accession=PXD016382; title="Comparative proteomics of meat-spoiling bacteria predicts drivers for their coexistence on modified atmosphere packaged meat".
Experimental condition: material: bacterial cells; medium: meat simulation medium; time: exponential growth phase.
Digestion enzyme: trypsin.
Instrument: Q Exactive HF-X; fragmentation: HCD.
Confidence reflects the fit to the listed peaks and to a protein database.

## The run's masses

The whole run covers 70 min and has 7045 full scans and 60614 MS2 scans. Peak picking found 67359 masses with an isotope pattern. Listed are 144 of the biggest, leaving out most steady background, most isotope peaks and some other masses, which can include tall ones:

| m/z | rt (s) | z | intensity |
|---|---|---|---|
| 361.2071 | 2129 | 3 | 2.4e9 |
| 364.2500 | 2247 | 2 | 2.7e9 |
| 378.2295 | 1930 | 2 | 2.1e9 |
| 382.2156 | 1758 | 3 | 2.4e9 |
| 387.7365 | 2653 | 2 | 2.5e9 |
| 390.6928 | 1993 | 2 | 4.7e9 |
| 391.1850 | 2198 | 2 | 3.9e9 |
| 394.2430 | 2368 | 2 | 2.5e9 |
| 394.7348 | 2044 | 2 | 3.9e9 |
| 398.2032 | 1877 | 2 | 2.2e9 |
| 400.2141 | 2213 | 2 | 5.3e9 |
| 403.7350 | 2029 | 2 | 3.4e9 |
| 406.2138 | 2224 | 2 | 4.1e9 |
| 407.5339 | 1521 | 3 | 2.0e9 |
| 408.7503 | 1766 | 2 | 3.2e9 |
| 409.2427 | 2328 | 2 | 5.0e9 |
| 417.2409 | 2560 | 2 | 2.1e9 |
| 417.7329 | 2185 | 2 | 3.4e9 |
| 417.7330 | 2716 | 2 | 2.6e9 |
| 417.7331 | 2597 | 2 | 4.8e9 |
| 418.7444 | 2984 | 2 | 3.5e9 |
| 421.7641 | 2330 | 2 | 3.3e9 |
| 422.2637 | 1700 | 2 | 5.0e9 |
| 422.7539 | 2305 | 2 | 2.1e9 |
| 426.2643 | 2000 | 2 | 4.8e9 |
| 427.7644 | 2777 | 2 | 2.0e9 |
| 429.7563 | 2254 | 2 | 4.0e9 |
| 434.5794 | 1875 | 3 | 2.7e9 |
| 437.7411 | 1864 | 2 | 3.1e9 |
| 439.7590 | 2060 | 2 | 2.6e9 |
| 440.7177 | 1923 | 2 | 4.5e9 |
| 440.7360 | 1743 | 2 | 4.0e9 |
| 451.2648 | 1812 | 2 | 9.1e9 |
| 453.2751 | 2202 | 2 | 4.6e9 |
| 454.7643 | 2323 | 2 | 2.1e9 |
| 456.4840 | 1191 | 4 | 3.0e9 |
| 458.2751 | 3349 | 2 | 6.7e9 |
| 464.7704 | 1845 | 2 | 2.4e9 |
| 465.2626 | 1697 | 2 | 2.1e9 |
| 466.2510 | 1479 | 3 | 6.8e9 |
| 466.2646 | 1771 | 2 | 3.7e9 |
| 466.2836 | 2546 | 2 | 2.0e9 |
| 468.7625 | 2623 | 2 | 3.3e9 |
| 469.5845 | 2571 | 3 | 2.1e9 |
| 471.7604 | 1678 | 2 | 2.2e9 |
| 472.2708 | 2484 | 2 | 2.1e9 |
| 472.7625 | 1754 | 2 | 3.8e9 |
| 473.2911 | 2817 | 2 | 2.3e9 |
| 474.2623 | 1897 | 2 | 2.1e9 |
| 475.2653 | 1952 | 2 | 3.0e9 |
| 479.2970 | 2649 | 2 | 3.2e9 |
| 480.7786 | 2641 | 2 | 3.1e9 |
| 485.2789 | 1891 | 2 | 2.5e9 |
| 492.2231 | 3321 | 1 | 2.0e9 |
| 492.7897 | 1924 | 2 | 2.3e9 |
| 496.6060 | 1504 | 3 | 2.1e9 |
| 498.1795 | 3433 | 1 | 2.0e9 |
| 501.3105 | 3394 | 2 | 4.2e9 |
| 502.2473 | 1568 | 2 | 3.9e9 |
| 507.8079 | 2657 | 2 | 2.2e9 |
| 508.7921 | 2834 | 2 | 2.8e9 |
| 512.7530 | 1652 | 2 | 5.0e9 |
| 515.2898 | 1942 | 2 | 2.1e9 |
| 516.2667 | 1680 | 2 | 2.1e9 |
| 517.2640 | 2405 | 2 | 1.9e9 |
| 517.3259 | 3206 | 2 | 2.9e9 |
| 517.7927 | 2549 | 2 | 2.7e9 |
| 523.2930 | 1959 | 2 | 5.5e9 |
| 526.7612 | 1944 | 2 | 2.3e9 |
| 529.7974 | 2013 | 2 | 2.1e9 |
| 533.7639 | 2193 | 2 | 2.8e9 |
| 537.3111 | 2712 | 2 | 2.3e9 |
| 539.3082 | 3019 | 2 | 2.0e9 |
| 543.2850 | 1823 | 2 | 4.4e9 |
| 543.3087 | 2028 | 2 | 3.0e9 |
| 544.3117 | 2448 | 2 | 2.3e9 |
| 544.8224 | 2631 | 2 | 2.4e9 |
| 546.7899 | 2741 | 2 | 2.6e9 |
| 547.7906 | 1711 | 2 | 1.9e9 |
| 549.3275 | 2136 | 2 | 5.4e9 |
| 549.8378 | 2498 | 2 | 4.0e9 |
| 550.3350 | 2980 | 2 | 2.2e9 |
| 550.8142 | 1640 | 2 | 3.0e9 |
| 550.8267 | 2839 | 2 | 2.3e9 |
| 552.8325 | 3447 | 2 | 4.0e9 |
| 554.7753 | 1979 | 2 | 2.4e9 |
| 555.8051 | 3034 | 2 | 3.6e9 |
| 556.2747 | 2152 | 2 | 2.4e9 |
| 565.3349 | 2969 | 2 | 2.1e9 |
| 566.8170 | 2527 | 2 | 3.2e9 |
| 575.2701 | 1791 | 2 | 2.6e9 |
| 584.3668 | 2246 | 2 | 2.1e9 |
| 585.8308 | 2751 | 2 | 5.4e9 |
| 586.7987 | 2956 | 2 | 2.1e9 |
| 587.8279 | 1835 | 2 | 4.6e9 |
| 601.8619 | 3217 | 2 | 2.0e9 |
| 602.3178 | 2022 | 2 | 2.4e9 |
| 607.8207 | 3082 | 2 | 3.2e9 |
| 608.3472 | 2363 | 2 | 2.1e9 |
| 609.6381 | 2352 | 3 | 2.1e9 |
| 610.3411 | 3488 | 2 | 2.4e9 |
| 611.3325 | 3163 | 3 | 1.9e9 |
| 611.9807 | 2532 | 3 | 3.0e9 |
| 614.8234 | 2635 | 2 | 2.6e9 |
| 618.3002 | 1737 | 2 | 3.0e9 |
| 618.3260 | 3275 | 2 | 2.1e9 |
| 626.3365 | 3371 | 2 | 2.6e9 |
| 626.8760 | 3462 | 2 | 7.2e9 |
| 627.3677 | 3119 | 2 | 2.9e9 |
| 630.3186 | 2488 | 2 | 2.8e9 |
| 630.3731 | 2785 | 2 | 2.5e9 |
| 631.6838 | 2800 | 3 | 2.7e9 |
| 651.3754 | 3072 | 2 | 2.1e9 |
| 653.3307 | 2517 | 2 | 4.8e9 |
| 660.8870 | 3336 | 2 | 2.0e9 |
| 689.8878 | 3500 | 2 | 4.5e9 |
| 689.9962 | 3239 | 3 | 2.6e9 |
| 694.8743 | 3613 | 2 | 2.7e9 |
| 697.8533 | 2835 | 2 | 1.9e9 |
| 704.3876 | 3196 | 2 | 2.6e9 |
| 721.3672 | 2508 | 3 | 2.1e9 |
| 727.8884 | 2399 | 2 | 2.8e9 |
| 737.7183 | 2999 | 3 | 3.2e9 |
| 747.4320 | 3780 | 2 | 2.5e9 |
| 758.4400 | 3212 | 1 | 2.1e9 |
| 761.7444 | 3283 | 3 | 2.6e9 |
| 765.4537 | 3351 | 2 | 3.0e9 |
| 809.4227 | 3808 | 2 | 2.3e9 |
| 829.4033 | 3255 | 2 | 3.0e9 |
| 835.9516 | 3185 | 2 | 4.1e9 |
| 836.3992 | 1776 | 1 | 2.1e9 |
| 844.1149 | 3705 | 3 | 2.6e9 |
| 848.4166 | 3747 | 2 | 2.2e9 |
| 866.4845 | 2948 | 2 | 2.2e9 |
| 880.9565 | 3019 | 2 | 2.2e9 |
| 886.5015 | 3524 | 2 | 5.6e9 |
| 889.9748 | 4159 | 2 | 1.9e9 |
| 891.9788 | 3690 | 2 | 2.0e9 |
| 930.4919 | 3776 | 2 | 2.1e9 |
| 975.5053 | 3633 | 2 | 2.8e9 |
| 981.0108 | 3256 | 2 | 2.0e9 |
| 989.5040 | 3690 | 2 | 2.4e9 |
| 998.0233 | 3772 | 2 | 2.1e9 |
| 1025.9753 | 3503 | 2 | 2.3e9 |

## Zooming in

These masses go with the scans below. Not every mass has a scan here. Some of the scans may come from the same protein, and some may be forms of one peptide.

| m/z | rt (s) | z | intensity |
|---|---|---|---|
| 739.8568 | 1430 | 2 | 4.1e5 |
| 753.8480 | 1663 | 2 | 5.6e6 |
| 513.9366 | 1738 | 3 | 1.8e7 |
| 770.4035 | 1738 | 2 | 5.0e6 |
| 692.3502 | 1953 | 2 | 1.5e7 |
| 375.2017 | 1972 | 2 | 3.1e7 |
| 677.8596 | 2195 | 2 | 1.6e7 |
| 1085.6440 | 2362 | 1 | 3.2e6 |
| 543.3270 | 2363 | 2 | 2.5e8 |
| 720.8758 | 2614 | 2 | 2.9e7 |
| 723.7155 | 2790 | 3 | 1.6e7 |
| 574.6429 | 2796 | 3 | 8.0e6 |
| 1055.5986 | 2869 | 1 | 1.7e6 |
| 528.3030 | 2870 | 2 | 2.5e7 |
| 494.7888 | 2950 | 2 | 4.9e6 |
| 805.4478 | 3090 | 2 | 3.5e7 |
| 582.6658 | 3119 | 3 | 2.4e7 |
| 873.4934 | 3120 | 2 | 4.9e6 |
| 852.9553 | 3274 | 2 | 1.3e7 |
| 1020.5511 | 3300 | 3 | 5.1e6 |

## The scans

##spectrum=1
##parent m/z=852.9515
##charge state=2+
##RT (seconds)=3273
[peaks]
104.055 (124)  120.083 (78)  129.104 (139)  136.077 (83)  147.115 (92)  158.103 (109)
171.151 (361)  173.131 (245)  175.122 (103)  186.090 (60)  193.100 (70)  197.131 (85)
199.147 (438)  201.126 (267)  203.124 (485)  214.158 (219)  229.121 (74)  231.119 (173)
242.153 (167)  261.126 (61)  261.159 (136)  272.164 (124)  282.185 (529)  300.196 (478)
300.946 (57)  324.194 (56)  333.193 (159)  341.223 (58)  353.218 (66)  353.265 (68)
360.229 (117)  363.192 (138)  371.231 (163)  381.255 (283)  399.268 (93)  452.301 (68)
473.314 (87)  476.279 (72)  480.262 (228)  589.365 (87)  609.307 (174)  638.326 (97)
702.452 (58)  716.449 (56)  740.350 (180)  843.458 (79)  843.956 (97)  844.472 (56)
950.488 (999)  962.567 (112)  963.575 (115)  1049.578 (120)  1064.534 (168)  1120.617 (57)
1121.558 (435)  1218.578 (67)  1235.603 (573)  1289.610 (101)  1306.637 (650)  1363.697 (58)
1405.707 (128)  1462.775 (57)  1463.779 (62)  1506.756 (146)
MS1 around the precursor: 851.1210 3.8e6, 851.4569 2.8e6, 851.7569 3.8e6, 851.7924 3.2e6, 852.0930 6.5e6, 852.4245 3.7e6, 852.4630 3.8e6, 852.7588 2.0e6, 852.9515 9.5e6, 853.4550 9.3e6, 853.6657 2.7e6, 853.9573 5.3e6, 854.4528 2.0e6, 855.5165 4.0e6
Peak labels: 950.488 (y8), 1306.637 (y12), 1235.603 (y11), 282.185 (b3-H2O), 300.196 (b3), 199.147 (b2), 1121.558 (y10), 171.151 (a2), 381.255 (b4-H2O), 201.126 (int(VT)), 173.131 (int(VT-CO)), 480.262 (y4), 740.350 (y6), 609.307 (y5), 1064.534 (y9), 371.231 (int(VTVA)), 333.193 (y3), 1506.756 (y14), 1405.707 (y13), 272.164 (int(TVA)), 104.055 (M immonium), 175.122 (y1), 1289.610 (y12-NH3), 399.268 (b4), 120.083 (F immonium), 1218.578 (y11-NH3), 186.090 (int(AN))
Peptide candidates:
1) VVTVANGNPLMEFGTR [0.99]
Looks chimeric with: QIVENAGFEGSVIVNK (2+, m/z 852.46): 147.115 (y1), 242.153 (b2), 261.159 (y2), 341.223 (b3), 360.229 (y3), 473.314 (y4), 1049.578 (y10), 1120.617 (y11), 1363.697 (y13), 1462.775 (y14)

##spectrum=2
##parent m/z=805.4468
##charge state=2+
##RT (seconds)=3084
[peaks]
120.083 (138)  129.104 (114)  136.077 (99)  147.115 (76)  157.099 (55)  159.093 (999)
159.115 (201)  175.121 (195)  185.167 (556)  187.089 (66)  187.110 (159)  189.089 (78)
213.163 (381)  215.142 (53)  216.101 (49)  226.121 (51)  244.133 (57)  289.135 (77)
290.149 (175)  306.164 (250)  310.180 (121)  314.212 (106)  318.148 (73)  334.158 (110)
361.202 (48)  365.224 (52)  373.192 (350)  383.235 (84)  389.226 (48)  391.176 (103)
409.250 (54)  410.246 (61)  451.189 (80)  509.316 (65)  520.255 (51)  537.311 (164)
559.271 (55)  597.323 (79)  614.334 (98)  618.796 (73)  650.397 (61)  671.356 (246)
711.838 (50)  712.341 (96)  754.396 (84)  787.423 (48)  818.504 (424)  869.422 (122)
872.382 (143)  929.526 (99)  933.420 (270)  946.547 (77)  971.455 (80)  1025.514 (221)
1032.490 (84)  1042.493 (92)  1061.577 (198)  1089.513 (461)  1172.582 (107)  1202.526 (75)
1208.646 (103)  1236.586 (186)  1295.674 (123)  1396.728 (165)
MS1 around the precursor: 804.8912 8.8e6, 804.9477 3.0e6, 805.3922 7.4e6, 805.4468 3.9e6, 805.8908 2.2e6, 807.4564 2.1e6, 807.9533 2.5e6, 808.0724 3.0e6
Peak labels: 185.167 (a2), 213.163 (b2), 1061.577 (y10), 1396.728 (y13), 537.311 (y5), 120.083 (F immonium), 1295.674 (y12), 310.180 (y2), 129.104 (y1-H2O), 314.212 (b3), 1208.646 (y11), 136.077 (Y immonium), 929.526 (y9-NH3), 383.235 (b4-H2O), 451.189 (int(TSFD)), 946.547 (y9), 147.115 (y1), 509.316 (int(PALGAV)), 650.397 (y6), 410.246 (int(QPAL)), 409.250 (y3)
Peptide candidates:
1) VITSFDQPALGAVYK as its M+1 isotope [0.99]

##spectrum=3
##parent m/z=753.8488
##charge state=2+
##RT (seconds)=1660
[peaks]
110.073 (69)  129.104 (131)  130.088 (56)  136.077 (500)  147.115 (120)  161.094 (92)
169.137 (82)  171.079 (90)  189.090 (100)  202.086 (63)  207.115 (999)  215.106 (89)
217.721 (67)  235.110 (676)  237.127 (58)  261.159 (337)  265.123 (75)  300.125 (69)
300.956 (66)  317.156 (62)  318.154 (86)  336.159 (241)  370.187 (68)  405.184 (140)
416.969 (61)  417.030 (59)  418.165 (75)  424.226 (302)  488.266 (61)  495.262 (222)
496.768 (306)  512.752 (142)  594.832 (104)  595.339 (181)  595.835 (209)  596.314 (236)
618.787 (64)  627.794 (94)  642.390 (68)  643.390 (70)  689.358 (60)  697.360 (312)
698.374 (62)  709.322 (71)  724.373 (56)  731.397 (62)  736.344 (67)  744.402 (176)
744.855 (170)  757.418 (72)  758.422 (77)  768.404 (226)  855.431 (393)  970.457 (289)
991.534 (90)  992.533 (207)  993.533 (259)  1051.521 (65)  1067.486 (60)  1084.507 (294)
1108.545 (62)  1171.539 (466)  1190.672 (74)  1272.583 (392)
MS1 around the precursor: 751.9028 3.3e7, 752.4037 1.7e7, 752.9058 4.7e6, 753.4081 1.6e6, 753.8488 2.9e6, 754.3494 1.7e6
Peak labels: 207.115 (a2), 235.110 (b2), 136.077 (Y immonium), 1171.539 (y11), 855.431 (y8), 1272.583 (y12), 261.159 (y2), 697.360 (y6), 424.226 (y3), 1084.507 (y10), 970.457 (y9), 336.159 (b3), 596.314 (y5), 768.404 (y7), 495.262 (y4), 405.184 (b4-H2O), 129.104 (y1-H2O), 147.115 (y1), 189.090 (int(TS)), 627.794 (y12-H2O++), 161.094 (int(TS-CO)), 171.079 (int(TS-H2O)), 265.123 (int(YT)), 418.165 (int(TSND)), 709.322 (y13-H2O++), 202.086 (int(SN)), 1067.486 (y10-NH3), 237.127 (int(YT-CO)), 130.088 (y1-NH3)
Peptide candidates:
1) AYTSNDSATTAYNK [0.99]

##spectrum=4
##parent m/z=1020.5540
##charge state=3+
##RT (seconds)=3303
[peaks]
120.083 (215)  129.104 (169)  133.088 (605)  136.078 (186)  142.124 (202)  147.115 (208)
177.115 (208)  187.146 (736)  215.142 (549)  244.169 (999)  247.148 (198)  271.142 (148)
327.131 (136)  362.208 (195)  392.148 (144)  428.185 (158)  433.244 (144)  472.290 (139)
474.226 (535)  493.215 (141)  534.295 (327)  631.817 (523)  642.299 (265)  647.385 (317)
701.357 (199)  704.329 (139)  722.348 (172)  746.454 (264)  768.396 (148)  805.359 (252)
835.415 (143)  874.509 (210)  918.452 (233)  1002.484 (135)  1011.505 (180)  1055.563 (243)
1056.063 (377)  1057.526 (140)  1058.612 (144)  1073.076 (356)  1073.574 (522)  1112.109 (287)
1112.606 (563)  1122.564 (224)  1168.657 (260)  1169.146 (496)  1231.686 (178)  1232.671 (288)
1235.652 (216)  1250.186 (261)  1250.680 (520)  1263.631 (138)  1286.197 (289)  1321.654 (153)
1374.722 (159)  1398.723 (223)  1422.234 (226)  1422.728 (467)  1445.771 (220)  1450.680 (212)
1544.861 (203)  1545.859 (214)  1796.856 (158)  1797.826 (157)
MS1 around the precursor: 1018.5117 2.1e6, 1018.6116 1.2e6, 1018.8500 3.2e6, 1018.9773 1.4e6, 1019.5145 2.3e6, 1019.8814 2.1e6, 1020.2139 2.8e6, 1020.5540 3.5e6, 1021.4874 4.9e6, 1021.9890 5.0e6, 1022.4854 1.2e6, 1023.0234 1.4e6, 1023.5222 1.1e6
Peak labels: 187.146 (a2), 1112.606 (y22++ isotope), 215.142 (b2), 1250.680 (y24++ isotope), 1422.728 (y28++ isotope), 1056.063 (y21++ isotope), 534.295 (y6), 647.385 (y7), 1112.109 (y22++), 746.454 (y8), 1250.186 (y24++), 1168.657 (y23++), 1055.563 (y21++), 1422.234 (y28++), 1445.771 (y15), 1545.859 (y16 isotope), 874.509 (y9), 147.115 (y1), 1544.861 (y16), 362.208 (y4), 136.078 (Y immonium), 722.348 (b7), 129.104 (y1-H2O), 1374.722 (y14), 1058.612 (y11), 433.244 (y5), 835.415 (b8), 704.329 (b7-H2O)
Peptide candidates:
1) ITN(+0.98)GTAYIITNNHVVANSDALQVITAGGTK as its M+2 isotope [0.70]
2) ITNGTAYIITNN(+0.98)HVVANSDALQVITAGGTK as its M+2 isotope [0.05]
3) ITNGTAYIITN(+0.98)NHVVANSDALQVITAGGTK as its M+2 isotope [0.05]

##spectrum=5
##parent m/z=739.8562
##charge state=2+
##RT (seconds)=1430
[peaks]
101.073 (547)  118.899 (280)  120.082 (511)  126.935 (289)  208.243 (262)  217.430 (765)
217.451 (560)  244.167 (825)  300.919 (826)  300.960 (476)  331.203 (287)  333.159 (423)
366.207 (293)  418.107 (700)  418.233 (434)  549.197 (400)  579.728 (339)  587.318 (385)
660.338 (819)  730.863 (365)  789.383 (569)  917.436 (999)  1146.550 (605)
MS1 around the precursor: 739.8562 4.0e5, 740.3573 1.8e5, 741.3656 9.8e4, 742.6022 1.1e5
Peak labels: 917.436 (y9), 244.167 (y2), 660.338 (y7), 1146.550 (y11), 789.383 (y8), 101.073 (Q immonium), 120.082 (F immonium), 418.233 (y4), 333.159 (b3), 331.203 (y3)
Peptide candidates:
1) FGQTQQEGGQSSPK [0.99]

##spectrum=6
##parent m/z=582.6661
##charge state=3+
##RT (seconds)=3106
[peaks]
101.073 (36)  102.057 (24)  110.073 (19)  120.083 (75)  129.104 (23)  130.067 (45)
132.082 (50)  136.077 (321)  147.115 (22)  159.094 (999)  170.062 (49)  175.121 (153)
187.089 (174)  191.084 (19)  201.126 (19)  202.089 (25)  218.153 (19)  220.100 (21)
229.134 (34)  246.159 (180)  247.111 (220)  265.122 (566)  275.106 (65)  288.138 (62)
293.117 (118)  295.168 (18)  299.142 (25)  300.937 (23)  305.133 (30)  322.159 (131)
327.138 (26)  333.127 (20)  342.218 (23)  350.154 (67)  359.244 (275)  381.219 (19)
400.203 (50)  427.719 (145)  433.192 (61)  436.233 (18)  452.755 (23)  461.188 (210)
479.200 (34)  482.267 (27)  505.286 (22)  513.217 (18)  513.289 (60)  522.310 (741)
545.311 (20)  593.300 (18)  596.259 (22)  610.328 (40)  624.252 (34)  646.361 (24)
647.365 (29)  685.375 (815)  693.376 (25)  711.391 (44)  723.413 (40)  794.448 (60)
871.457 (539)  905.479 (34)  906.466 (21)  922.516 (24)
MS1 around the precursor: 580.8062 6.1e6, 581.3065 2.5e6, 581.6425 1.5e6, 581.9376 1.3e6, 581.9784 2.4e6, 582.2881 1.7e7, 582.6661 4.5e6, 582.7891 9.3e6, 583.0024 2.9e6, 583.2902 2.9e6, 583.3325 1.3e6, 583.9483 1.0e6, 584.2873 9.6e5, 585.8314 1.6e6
Peak labels: 136.077 (Y immonium), 794.448 (y7), 513.289 (b4), 400.203 (b3), 711.391 (b6), 610.328 (y5), 723.413 (y6), 101.073 (Q immonium), 905.479 (y8-NH3), 482.267 (y4), 693.376 (b6-H2O), 922.516 (y8), 129.104 (y1-H2O), 452.755 (y8-H2O++), 147.115 (y1), 381.219 (y3), 110.073 (H immonium), 218.153 (y2), 201.126 (y2-NH3), 593.300 (y5-NH3)
Peptide candidates:
1) VYHLPTIQAIQTYAK [0.90]
Looks chimeric with: EYWYYLAR (2+, m/z 582.29): 175.121 (y1), 246.159 (y2), 293.117 (b2), 359.244 (y3), 479.200 (b3), 522.310 (y4), 685.375 (y5), 871.457 (y6)

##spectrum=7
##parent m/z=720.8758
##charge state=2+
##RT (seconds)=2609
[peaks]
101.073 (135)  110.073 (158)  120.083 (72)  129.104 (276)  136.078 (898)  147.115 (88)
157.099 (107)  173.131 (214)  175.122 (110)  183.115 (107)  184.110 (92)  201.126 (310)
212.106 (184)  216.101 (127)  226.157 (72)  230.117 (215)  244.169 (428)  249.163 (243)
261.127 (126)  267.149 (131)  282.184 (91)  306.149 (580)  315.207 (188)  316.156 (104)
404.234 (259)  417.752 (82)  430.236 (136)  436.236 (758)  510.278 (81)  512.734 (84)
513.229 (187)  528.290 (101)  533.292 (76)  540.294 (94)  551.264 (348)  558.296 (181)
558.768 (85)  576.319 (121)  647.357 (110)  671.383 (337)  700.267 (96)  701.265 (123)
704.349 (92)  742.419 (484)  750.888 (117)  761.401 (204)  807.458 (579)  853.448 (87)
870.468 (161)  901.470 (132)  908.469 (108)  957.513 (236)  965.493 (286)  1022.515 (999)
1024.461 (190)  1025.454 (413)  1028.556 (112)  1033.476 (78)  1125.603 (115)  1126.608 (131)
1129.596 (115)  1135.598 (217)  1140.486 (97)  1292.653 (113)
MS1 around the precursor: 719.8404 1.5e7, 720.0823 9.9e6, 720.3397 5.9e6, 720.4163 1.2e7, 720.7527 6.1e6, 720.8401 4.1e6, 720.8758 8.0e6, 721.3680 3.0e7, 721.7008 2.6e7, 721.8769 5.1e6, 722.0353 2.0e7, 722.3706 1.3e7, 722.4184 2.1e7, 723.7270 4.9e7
Peak labels: 1022.515 (y10), 136.078 (Y immonium), 306.149 (b3), 965.493 (y9), 1135.598 (y11), 761.401 (y7), 576.319 (y5), 175.122 (y1), 647.357 (y6), 908.469 (y8), 120.083 (F immonium)
Peptide candidates:
1) AAYIGGFNATSNVR [0.99]
Looks chimeric with: AGTMTTVHAYTASQALQDAPK (3+, m/z 721.37): 147.115 (y1), 230.117 (b3), 244.169 (y2), 315.207 (y3), 430.236 (y4), 558.296 (y5), 671.383 (y6), 742.419 (y7), 957.513 (y9), 1028.556 (y10), 1129.596 (y11)

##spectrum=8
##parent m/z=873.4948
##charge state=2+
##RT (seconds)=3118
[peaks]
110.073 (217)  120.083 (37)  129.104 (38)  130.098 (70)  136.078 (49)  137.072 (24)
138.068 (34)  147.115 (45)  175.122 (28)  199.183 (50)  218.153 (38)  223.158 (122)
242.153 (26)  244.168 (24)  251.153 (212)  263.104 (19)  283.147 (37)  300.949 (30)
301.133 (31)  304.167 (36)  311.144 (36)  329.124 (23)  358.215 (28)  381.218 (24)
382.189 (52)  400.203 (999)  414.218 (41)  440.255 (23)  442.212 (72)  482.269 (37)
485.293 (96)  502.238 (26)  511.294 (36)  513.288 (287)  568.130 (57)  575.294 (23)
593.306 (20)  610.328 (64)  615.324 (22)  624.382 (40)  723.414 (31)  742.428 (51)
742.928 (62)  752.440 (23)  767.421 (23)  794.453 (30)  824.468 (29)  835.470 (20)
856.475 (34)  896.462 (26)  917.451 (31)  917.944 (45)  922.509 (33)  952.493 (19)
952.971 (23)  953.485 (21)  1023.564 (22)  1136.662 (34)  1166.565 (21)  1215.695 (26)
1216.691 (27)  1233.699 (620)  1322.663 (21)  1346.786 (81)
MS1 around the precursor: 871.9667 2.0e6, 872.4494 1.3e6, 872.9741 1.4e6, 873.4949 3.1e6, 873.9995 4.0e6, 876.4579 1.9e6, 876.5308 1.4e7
Same neutral mass as scan 6, at another charge and at about the same time. Recurring here: scan 6's y1, y2, y3, y4, y5, y6, y7 and y8.
Peak labels: 400.203 (b3), 1233.699 (y11), 513.288 (b4), 110.073 (H immonium), 251.153 (int(HL)), 223.158 (int(HL-CO)), 485.293 (a4), 1346.786 (y12), 610.328 (y5), 742.928 (y13++ isotope), 382.189 (b3-H2O), 742.428 (y13++), 136.078 (Y immonium), 147.115 (y1), 414.218 (int(YHL)), 624.382 (int(PTIQAI)), 218.153 (y2), 129.104 (y1-H2O), 482.269 (y4), 511.294 (int(PTIQA)), 1136.662 (b10), 922.509 (y8), 723.414 (y6), 301.133 (int(YH)), 794.453 (y7), 1216.691 (y11-H2O isotope), 242.153 (int(IQ)), 1215.695 (y11-H2O), 381.218 (y3), 440.255 (int(PTIQ)), 593.306 (y5-NH3)
Peptide candidates:
1) VYHLPTIQAIQTYAK [0.99]

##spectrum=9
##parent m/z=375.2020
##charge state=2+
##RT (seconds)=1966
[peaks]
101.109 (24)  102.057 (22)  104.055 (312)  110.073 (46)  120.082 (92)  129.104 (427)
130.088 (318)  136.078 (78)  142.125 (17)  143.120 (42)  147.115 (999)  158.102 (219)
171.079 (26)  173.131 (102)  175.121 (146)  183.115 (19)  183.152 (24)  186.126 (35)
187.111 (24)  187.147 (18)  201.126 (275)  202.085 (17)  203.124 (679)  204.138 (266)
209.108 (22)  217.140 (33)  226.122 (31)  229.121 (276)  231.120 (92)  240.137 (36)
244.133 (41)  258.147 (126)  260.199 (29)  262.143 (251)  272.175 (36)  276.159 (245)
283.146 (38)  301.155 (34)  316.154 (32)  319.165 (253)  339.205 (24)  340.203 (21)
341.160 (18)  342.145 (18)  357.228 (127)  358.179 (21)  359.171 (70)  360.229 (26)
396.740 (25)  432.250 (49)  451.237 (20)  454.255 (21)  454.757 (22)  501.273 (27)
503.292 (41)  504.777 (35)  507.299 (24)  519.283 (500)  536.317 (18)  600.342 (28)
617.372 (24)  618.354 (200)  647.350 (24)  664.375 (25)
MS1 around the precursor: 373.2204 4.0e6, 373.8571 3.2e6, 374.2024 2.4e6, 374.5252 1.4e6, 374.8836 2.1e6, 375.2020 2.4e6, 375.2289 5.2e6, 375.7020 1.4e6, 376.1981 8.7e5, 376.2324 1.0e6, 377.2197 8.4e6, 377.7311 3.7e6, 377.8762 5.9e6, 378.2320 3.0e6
Peak labels: 147.115 (y1), 203.124 (a2), 519.283 (y5), 129.104 (y1-H2O), 130.088 (y1-NH3), 104.055 (M immonium), 229.121 (int(ID)), 201.126 (int(SI)), 204.138 (y2), 319.165 (y3), 618.354 (y6), 173.131 (int(SI-CO)), 231.120 (b2), 432.250 (y4), 186.126 (y2-H2O), 301.155 (y3-H2O), 316.154 (int(SID)), 600.342 (y6-H2O), 501.273 (y5-H2O), 101.109 (K immonium), 187.111 (y2-NH3), 183.115 (int(SI-H2O))
Peptide candidates:
1) MVSIDGK [0.99]

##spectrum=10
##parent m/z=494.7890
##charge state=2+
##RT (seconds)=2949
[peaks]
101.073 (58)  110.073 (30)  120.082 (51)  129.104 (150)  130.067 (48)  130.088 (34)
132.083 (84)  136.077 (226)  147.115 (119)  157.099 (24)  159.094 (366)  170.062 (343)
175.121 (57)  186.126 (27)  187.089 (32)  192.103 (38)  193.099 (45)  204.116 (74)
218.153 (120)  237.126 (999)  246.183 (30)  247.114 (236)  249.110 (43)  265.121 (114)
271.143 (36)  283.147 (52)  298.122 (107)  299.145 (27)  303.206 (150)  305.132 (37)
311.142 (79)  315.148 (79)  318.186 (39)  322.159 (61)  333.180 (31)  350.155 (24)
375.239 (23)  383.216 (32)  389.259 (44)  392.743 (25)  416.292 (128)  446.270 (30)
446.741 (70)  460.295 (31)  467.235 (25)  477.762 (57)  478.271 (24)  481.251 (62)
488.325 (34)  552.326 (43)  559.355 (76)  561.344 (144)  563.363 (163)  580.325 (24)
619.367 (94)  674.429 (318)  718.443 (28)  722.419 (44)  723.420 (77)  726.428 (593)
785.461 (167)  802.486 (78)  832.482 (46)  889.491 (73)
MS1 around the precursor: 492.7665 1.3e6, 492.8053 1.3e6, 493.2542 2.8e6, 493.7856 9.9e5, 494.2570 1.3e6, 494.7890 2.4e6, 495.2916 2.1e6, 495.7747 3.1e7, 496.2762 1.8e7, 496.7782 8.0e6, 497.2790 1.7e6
Peak labels: 159.094 (W immonium), 674.429 (y6), 785.461 (y7-NH3), 561.344 (y5), 298.122 (b2-NH3), 315.148 (b2), 802.486 (y7), 101.073 (Q immonium), 175.121 (y1), 389.259 (y3), 460.295 (y4), 392.743 (y7-H2O++)
Peptide candidates:
1) WQLTATLR [0.99]
Looks chimeric with: TYYFIGVK (2+, m/z 495.77): 147.115 (y1), 246.183 (y2), 265.121 (b2), 303.206 (y3), 416.292 (y4), 563.363 (y5), 726.428 (y6), 889.491 (y7)

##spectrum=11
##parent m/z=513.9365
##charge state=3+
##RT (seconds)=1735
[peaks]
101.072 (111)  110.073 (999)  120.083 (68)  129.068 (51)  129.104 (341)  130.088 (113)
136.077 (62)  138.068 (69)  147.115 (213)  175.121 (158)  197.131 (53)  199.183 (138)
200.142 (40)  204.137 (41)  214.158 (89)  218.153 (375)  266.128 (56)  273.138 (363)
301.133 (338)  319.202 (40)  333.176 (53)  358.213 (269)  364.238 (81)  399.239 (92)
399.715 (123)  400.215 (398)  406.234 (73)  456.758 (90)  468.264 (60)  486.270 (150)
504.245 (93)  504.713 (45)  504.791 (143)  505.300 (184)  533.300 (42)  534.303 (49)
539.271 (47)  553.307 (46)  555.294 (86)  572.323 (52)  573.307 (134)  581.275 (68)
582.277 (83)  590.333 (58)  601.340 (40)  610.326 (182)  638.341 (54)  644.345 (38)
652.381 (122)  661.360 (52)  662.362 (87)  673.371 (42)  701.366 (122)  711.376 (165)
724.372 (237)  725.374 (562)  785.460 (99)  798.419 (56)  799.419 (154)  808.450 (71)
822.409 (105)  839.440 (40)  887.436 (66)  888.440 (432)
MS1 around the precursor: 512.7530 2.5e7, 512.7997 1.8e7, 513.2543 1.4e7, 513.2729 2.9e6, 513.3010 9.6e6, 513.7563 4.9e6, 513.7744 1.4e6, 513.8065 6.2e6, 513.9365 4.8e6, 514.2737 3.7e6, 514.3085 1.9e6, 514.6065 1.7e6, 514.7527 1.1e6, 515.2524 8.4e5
Peak labels: 218.153 (y2), 129.104 (y1-H2O), 147.115 (y1), 610.326 (y6), 711.376 (y7), 486.270 (b4), 573.307 (b5), 701.366 (b6), 130.088 (y1-NH3), 101.072 (Q immonium), 822.409 (y8-NH3), 399.239 (b3), 555.294 (b5-H2O), 406.234 (y4), 120.083 (F immonium), 468.264 (b4-H2O), 553.307 (y5), 673.371 (a6), 319.202 (y3), 839.440 (y8), 200.142 (y2-H2O)
Peptide candidates:
1) RELSSQQTGFSTAK [0.99]
Looks chimeric with: LLHQISDAK (2+, m/z 512.80): 364.238 (b3), 533.300 (y5), 661.360 (y6), 798.419 (y7)

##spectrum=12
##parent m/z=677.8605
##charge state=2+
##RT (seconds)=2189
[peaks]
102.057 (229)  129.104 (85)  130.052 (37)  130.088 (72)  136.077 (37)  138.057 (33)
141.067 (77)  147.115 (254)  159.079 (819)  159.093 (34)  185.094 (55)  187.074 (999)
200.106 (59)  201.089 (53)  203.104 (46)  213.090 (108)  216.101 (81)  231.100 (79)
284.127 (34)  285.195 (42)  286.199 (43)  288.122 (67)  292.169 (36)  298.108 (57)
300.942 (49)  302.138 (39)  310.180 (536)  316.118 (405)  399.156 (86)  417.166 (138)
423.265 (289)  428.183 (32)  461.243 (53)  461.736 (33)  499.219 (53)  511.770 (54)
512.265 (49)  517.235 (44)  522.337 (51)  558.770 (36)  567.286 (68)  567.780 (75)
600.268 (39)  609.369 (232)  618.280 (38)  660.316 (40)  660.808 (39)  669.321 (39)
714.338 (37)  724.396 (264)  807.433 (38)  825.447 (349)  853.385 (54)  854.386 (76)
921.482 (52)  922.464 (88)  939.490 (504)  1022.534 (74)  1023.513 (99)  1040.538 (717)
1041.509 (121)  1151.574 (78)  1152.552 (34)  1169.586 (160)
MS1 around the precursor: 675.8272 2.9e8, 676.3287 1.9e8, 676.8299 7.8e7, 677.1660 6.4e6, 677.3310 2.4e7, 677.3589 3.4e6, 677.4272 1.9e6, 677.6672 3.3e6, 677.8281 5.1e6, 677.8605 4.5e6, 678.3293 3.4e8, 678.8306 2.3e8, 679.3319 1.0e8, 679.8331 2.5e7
Peak labels: 1040.538 (y10), 310.180 (y2), 939.490 (y9), 423.265 (y3), 147.115 (y1), 102.057 (E immonium), 1023.513 (y10-NH3), 922.464 (y9-NH3), 129.104 (y1-H2O), 1022.534 (y10-H2O), 130.088 (y1-NH3), 511.770 (y10-H2O++), 461.243 (y9-H2O++), 921.482 (y9-H2O), 522.337 (y4), 512.265 (y10-NH3++), 302.138 (int(EAT)), 136.077 (Y immonium), 292.169 (y2-H2O), 284.127 (int(EAT-H2O)), 461.736 (y9-NH3++)
Peptide candidates:
1) IEATSEGSGVIYK as its M+1 isotope [0.55]
2) IETASEGSGVIYK as its M+1 isotope [0.20]

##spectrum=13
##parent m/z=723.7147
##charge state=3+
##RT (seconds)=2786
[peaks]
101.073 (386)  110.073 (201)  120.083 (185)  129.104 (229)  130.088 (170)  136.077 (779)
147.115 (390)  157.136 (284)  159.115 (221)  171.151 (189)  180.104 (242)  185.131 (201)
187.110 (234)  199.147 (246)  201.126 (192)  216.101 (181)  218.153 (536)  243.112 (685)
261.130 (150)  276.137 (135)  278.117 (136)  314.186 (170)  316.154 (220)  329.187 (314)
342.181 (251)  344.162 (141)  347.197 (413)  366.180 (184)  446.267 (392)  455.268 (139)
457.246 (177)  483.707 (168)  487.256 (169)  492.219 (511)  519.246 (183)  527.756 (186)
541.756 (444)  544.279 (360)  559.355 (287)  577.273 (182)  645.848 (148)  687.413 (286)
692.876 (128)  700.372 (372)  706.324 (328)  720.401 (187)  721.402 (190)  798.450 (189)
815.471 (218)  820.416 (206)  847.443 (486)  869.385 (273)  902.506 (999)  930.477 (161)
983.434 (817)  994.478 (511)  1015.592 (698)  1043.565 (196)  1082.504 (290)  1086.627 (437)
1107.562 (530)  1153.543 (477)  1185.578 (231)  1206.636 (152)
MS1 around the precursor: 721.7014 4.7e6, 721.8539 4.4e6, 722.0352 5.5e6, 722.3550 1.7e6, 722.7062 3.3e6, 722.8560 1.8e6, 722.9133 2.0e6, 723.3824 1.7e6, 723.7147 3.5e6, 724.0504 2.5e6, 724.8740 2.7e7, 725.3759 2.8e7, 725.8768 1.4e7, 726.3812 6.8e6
Peak labels: 983.434 (b8), 136.077 (Y immonium), 218.153 (y2), 492.219 (b8++), 541.756 (b9++), 1086.627 (y10), 347.197 (y3), 147.115 (y1), 101.073 (Q immonium), 706.324 (b6), 329.187 (y3-H2O), 1082.504 (b9), 869.385 (b7), 129.104 (y1-H2O), 110.073 (H immonium), 201.126 (a2), 366.180 (b3), 457.246 (int(LSQQ)), 130.088 (y1-NH3), 483.707 (b8-NH3++), 344.162 (int(SQQ))
Peptide candidates:
1) LDHPDQYNVVLSQQLAEAK as its M+1 isotope [0.90]

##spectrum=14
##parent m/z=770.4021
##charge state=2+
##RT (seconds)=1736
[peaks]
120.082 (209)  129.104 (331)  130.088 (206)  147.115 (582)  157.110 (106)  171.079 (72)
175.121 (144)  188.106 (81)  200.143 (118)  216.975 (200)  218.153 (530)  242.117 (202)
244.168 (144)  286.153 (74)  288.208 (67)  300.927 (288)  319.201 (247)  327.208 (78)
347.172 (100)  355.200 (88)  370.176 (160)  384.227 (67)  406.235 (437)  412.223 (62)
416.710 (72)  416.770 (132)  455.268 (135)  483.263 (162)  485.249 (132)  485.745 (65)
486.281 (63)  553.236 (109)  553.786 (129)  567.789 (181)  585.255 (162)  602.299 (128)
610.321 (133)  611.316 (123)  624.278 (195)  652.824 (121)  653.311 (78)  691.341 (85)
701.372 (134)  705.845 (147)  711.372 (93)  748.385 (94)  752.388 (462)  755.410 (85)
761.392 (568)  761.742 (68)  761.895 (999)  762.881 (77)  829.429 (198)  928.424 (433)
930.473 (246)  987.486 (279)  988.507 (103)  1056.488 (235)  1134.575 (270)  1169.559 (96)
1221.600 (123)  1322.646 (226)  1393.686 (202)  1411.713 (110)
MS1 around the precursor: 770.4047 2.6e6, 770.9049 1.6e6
Same neutral mass as scan 11, in a different charge state and at about the same time. Recurring here: that scan's b6, y1, y2, y3, y4, y6 and y7.
Peak labels: 761.895 (p-NH3++), 147.115 (y1), 761.392 (p-H2O++), 218.153 (y2), 406.235 (y4), 129.104 (y1-H2O), 987.486 (b9), 1134.575 (b10), 319.201 (y3), 930.473 (b8), 1322.646 (b12), 120.082 (F immonium), 130.088 (y1-NH3), 1393.686 (b13), 829.429 (b7), 567.789 (b10++), 701.372 (b6), 610.321 (y6), 485.249 (b9-H2O++), 602.299 (b11-H2O++), 1221.600 (b11), 652.824 (b12-H2O++), 200.143 (y2-H2O), 711.372 (y7), 653.311 (b12-NH3++), 286.153 (b2), 485.745 (b9-NH3++)
Peptide candidates:
1) RELSSQQTGFSTAK [0.99]

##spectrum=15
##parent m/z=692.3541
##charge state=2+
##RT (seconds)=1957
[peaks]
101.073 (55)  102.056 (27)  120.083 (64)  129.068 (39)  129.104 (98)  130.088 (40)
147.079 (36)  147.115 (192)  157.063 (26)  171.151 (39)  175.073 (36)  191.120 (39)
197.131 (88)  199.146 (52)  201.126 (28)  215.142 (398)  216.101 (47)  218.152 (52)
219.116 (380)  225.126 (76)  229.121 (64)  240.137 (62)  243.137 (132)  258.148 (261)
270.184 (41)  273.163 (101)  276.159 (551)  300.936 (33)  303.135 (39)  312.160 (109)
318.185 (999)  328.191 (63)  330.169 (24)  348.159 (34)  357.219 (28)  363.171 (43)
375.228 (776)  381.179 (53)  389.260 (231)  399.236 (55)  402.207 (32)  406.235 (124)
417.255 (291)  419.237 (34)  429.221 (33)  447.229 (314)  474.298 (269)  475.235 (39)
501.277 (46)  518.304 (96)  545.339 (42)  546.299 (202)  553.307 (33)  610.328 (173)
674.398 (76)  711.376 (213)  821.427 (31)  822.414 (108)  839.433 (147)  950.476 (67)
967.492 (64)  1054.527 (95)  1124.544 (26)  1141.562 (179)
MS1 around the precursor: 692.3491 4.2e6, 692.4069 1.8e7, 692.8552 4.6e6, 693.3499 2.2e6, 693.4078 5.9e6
Relative to scan 11, the neutral mass is about 156.09 Da lighter. Recurring here: that scan's y1, y2, y4, y5, y6, y7 and y8. Shifted by that mass: that scan's b4 to 330.169 (b3 here).
Peak labels: 215.142 (a2), 711.376 (y7), 147.115 (y1), 1141.562 (y11), 610.328 (y6), 839.433 (y8), 243.137 (b2), 406.235 (y4), 312.160 (b3-H2O), 822.414 (y8-NH3), 129.104 (y1-H2O), 1054.527 (y10), 225.126 (b2-H2O), 950.476 (y9-NH3), 120.083 (F immonium), 967.492 (y9), 101.073 (Q immonium), 218.152 (y2), 130.088 (y1-NH3), 303.135 (int(SSQ)), 553.307 (y5), 821.427 (y8-H2O), 201.126 (y2-NH3), 102.056 (a1), 1124.544 (y11-NH3), 330.169 (b3)
Peptide candidates:
1) ELSSQQTGFSTAK [0.99]

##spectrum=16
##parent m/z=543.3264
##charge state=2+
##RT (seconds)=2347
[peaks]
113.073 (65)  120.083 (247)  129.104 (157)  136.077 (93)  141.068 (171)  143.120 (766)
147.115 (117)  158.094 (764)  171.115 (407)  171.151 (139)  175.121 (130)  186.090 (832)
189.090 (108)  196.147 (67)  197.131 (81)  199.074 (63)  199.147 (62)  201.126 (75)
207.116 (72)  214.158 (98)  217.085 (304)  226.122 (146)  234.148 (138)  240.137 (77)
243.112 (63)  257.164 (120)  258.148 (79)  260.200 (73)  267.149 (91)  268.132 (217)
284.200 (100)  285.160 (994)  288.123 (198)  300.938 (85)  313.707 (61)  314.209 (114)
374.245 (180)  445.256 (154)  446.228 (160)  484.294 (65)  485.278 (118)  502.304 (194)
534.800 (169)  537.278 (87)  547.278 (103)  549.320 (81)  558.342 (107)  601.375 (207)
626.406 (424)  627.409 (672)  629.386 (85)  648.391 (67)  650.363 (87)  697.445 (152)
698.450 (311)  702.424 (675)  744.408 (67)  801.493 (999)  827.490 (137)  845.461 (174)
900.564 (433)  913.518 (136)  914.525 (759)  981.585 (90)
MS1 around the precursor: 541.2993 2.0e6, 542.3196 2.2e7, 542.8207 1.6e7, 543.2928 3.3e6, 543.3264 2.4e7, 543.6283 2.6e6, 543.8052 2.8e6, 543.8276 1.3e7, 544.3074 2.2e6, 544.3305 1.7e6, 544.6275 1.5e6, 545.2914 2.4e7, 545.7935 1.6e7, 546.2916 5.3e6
Peak labels: 801.493 (y7), 285.160 (b3), 186.090 (b2), 158.094 (a2), 702.424 (y6), 900.564 (y8), 268.132 (b3-NH3), 601.375 (y5), 502.304 (y4), 374.245 (y3), 129.104 (y1-H2O), 171.151 (int(VV-CO)), 257.164 (a3), 485.278 (b5), 147.115 (y1), 267.149 (b3-H2O), 201.126 (int(VT)), 260.200 (y2), 484.294 (y4-H2O), 243.112 (int(QN)), 199.147 (int(VV))
Peptide candidates:
1) NAVVTVQNLK [0.99]
Looks chimeric with: AVSEAPILQR (2+, m/z 542.32): 171.115 (b2), 175.121 (y1), 258.148 (b3), 626.406 (y5), 697.445 (y6), 913.518 (y8)

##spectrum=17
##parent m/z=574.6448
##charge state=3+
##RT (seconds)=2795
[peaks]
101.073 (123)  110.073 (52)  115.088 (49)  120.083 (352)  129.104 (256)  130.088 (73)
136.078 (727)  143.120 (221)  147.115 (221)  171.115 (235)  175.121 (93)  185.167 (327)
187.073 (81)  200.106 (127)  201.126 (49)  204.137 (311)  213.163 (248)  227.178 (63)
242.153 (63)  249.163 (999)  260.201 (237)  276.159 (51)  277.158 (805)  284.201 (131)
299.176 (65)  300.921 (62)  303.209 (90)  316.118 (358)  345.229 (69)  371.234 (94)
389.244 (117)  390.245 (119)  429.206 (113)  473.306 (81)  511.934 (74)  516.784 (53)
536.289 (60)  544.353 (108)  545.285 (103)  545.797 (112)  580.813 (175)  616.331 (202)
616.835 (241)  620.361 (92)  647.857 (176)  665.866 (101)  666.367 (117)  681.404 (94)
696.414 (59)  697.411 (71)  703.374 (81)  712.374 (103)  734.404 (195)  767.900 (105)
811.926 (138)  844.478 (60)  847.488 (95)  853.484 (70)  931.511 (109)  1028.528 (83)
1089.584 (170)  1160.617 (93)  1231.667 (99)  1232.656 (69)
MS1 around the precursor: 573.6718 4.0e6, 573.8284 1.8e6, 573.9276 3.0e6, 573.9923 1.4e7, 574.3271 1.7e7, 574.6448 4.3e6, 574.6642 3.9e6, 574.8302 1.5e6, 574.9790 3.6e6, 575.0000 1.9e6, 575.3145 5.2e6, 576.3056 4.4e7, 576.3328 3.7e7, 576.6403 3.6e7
Peak labels: 120.083 (F immonium), 171.115 (b2), 143.120 (a2), 734.404 (y6), 647.857 (y11++), 811.926 (y14++), 101.073 (Q immonium), 767.900 (y13-NH3++), 712.374 (y12++), 847.488 (y7), 175.121 (y1), 620.361 (y5), 703.374 (y12-H2O++), 345.229 (y3), 299.176 (b3)
Peptide candidates:
1) VAQEFGDKINFQGIR [0.99]
Looks chimeric with: LYIVAAGTSYHAGLVGK (3+, m/z 573.99): 147.115 (y1), 204.137 (y2), 277.158 (b2), 303.209 (y3), 390.245 (b3), 544.353 (y6), 844.478 (y8), 931.511 (y9), 1089.584 (y11), 1160.617 (y12)

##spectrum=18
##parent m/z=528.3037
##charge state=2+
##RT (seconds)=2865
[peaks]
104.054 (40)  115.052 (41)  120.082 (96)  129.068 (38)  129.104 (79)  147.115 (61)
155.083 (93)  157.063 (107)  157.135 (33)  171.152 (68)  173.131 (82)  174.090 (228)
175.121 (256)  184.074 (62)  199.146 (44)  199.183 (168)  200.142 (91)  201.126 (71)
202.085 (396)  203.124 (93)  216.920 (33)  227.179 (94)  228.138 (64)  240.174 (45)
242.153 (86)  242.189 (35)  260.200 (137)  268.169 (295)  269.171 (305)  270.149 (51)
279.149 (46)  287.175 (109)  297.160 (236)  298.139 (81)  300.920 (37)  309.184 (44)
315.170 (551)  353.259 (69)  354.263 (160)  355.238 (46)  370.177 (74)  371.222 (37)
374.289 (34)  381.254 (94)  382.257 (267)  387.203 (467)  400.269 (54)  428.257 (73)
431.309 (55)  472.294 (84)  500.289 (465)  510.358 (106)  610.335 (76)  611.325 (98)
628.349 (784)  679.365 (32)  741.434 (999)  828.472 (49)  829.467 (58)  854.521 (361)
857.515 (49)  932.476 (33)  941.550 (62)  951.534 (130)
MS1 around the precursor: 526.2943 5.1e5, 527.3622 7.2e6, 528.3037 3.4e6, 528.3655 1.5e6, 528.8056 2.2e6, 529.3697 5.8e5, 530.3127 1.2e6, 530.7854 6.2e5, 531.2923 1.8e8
Peak labels: 741.434 (y6), 628.349 (y5), 315.170 (b3), 387.203 (y3), 500.289 (y4), 202.085 (b2), 854.521 (y7), 175.121 (y1), 297.160 (b3-H2O), 174.090 (a2), 199.183 (int(LL-CO)), 287.175 (a3), 611.325 (y5-NH3), 227.179 (int(LL)), 242.153 (int(LQ)), 173.131 (int(SL-CO)), 610.335 (y5-H2O), 370.177 (y3-NH3), 428.257 (b4), 201.126 (int(SL)), 941.550 (y8), 184.074 (b2-H2O), 355.238 (int(LLQ)), 371.222 (y6++)
Peptide candidates:
1) NSLLQLPDR [0.99]

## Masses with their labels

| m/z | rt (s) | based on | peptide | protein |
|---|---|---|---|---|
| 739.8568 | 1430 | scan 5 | FGQTQQEGGQSSPK | a variant or close relative of Serine protease, DegP/HtrA, do-like (A0ABM9V8J2) |
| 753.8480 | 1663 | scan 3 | AYTSNDSATTAYNK | Serine protease, DegP/HtrA, do-like (A0ABM9V8J2) |
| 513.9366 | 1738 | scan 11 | RELSSQQTGFSTAK | Serine protease, DegP/HtrA, do-like (A0ABM9V8J2) |
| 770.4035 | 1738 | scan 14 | RELSSQQTGFSTAK | Serine protease, DegP/HtrA, do-like (A0ABM9V8J2) |
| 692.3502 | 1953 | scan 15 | ELSSQQTGFSTAK | Serine protease, DegP/HtrA, do-like (A0ABM9V8J2) |
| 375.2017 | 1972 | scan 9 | MVSIDGK | pncB |
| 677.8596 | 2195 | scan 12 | IEATSEGSGVIYK as its M+1 isotope (uncertain) | - |
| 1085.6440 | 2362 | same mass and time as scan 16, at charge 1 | NAVVTVQNLK | Serine protease, DegP/HtrA, do-like (A0ABM9V8J2) |
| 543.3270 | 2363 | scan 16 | NAVVTVQNLK | Serine protease, DegP/HtrA, do-like (A0ABM9V8J2) |
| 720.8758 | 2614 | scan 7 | AAYIGGFNATSNVR | pncB |
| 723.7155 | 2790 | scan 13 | LDHPDQYNVVLSQQLAEAK as its M+1 isotope | pncB |
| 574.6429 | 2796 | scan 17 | VAQEFGDKINFQGIR | pncB |
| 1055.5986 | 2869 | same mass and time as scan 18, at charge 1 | NSLLQLPDR | pncB |
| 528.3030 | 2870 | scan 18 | NSLLQLPDR | pncB |
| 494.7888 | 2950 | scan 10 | WQLTATLR | pncB |
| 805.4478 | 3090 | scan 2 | VITSFDQPALGAVYK as its M+1 isotope | pncB |
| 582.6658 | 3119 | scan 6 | VYHLPTIQAIQTYAK | pncB |
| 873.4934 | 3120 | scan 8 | VYHLPTIQAIQTYAK | pncB |
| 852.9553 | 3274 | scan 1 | VVTVANGNPLMEFGTR | pncB |
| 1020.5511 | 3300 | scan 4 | ITN(+0.98)GTAYIITNNHVVANSDALQVITAGGTK as its M+2 isotope (uncertain) | Serine protease, DegP/HtrA, do-like (A0ABM9V8J2) |

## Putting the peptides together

- Scans 1, 2, 6, 7, 8, 9, 10, 13, 17 and 18: 9 peptides of Nicotinate phosphoribosyltransferase (pncB, A0A9Q3SXI5). These scans cover residues 91-98, 146-161, 175-188, 246-260, 317-338, 390-413 and 417-435 of its 449 residues.
- Scans 3, 4, 5, 11, 14, 15 and 16: 6 peptides of Serine protease, DegP/HtrA, do-like (C122C_1498, A0ABM9V8J2) or of its close relatives.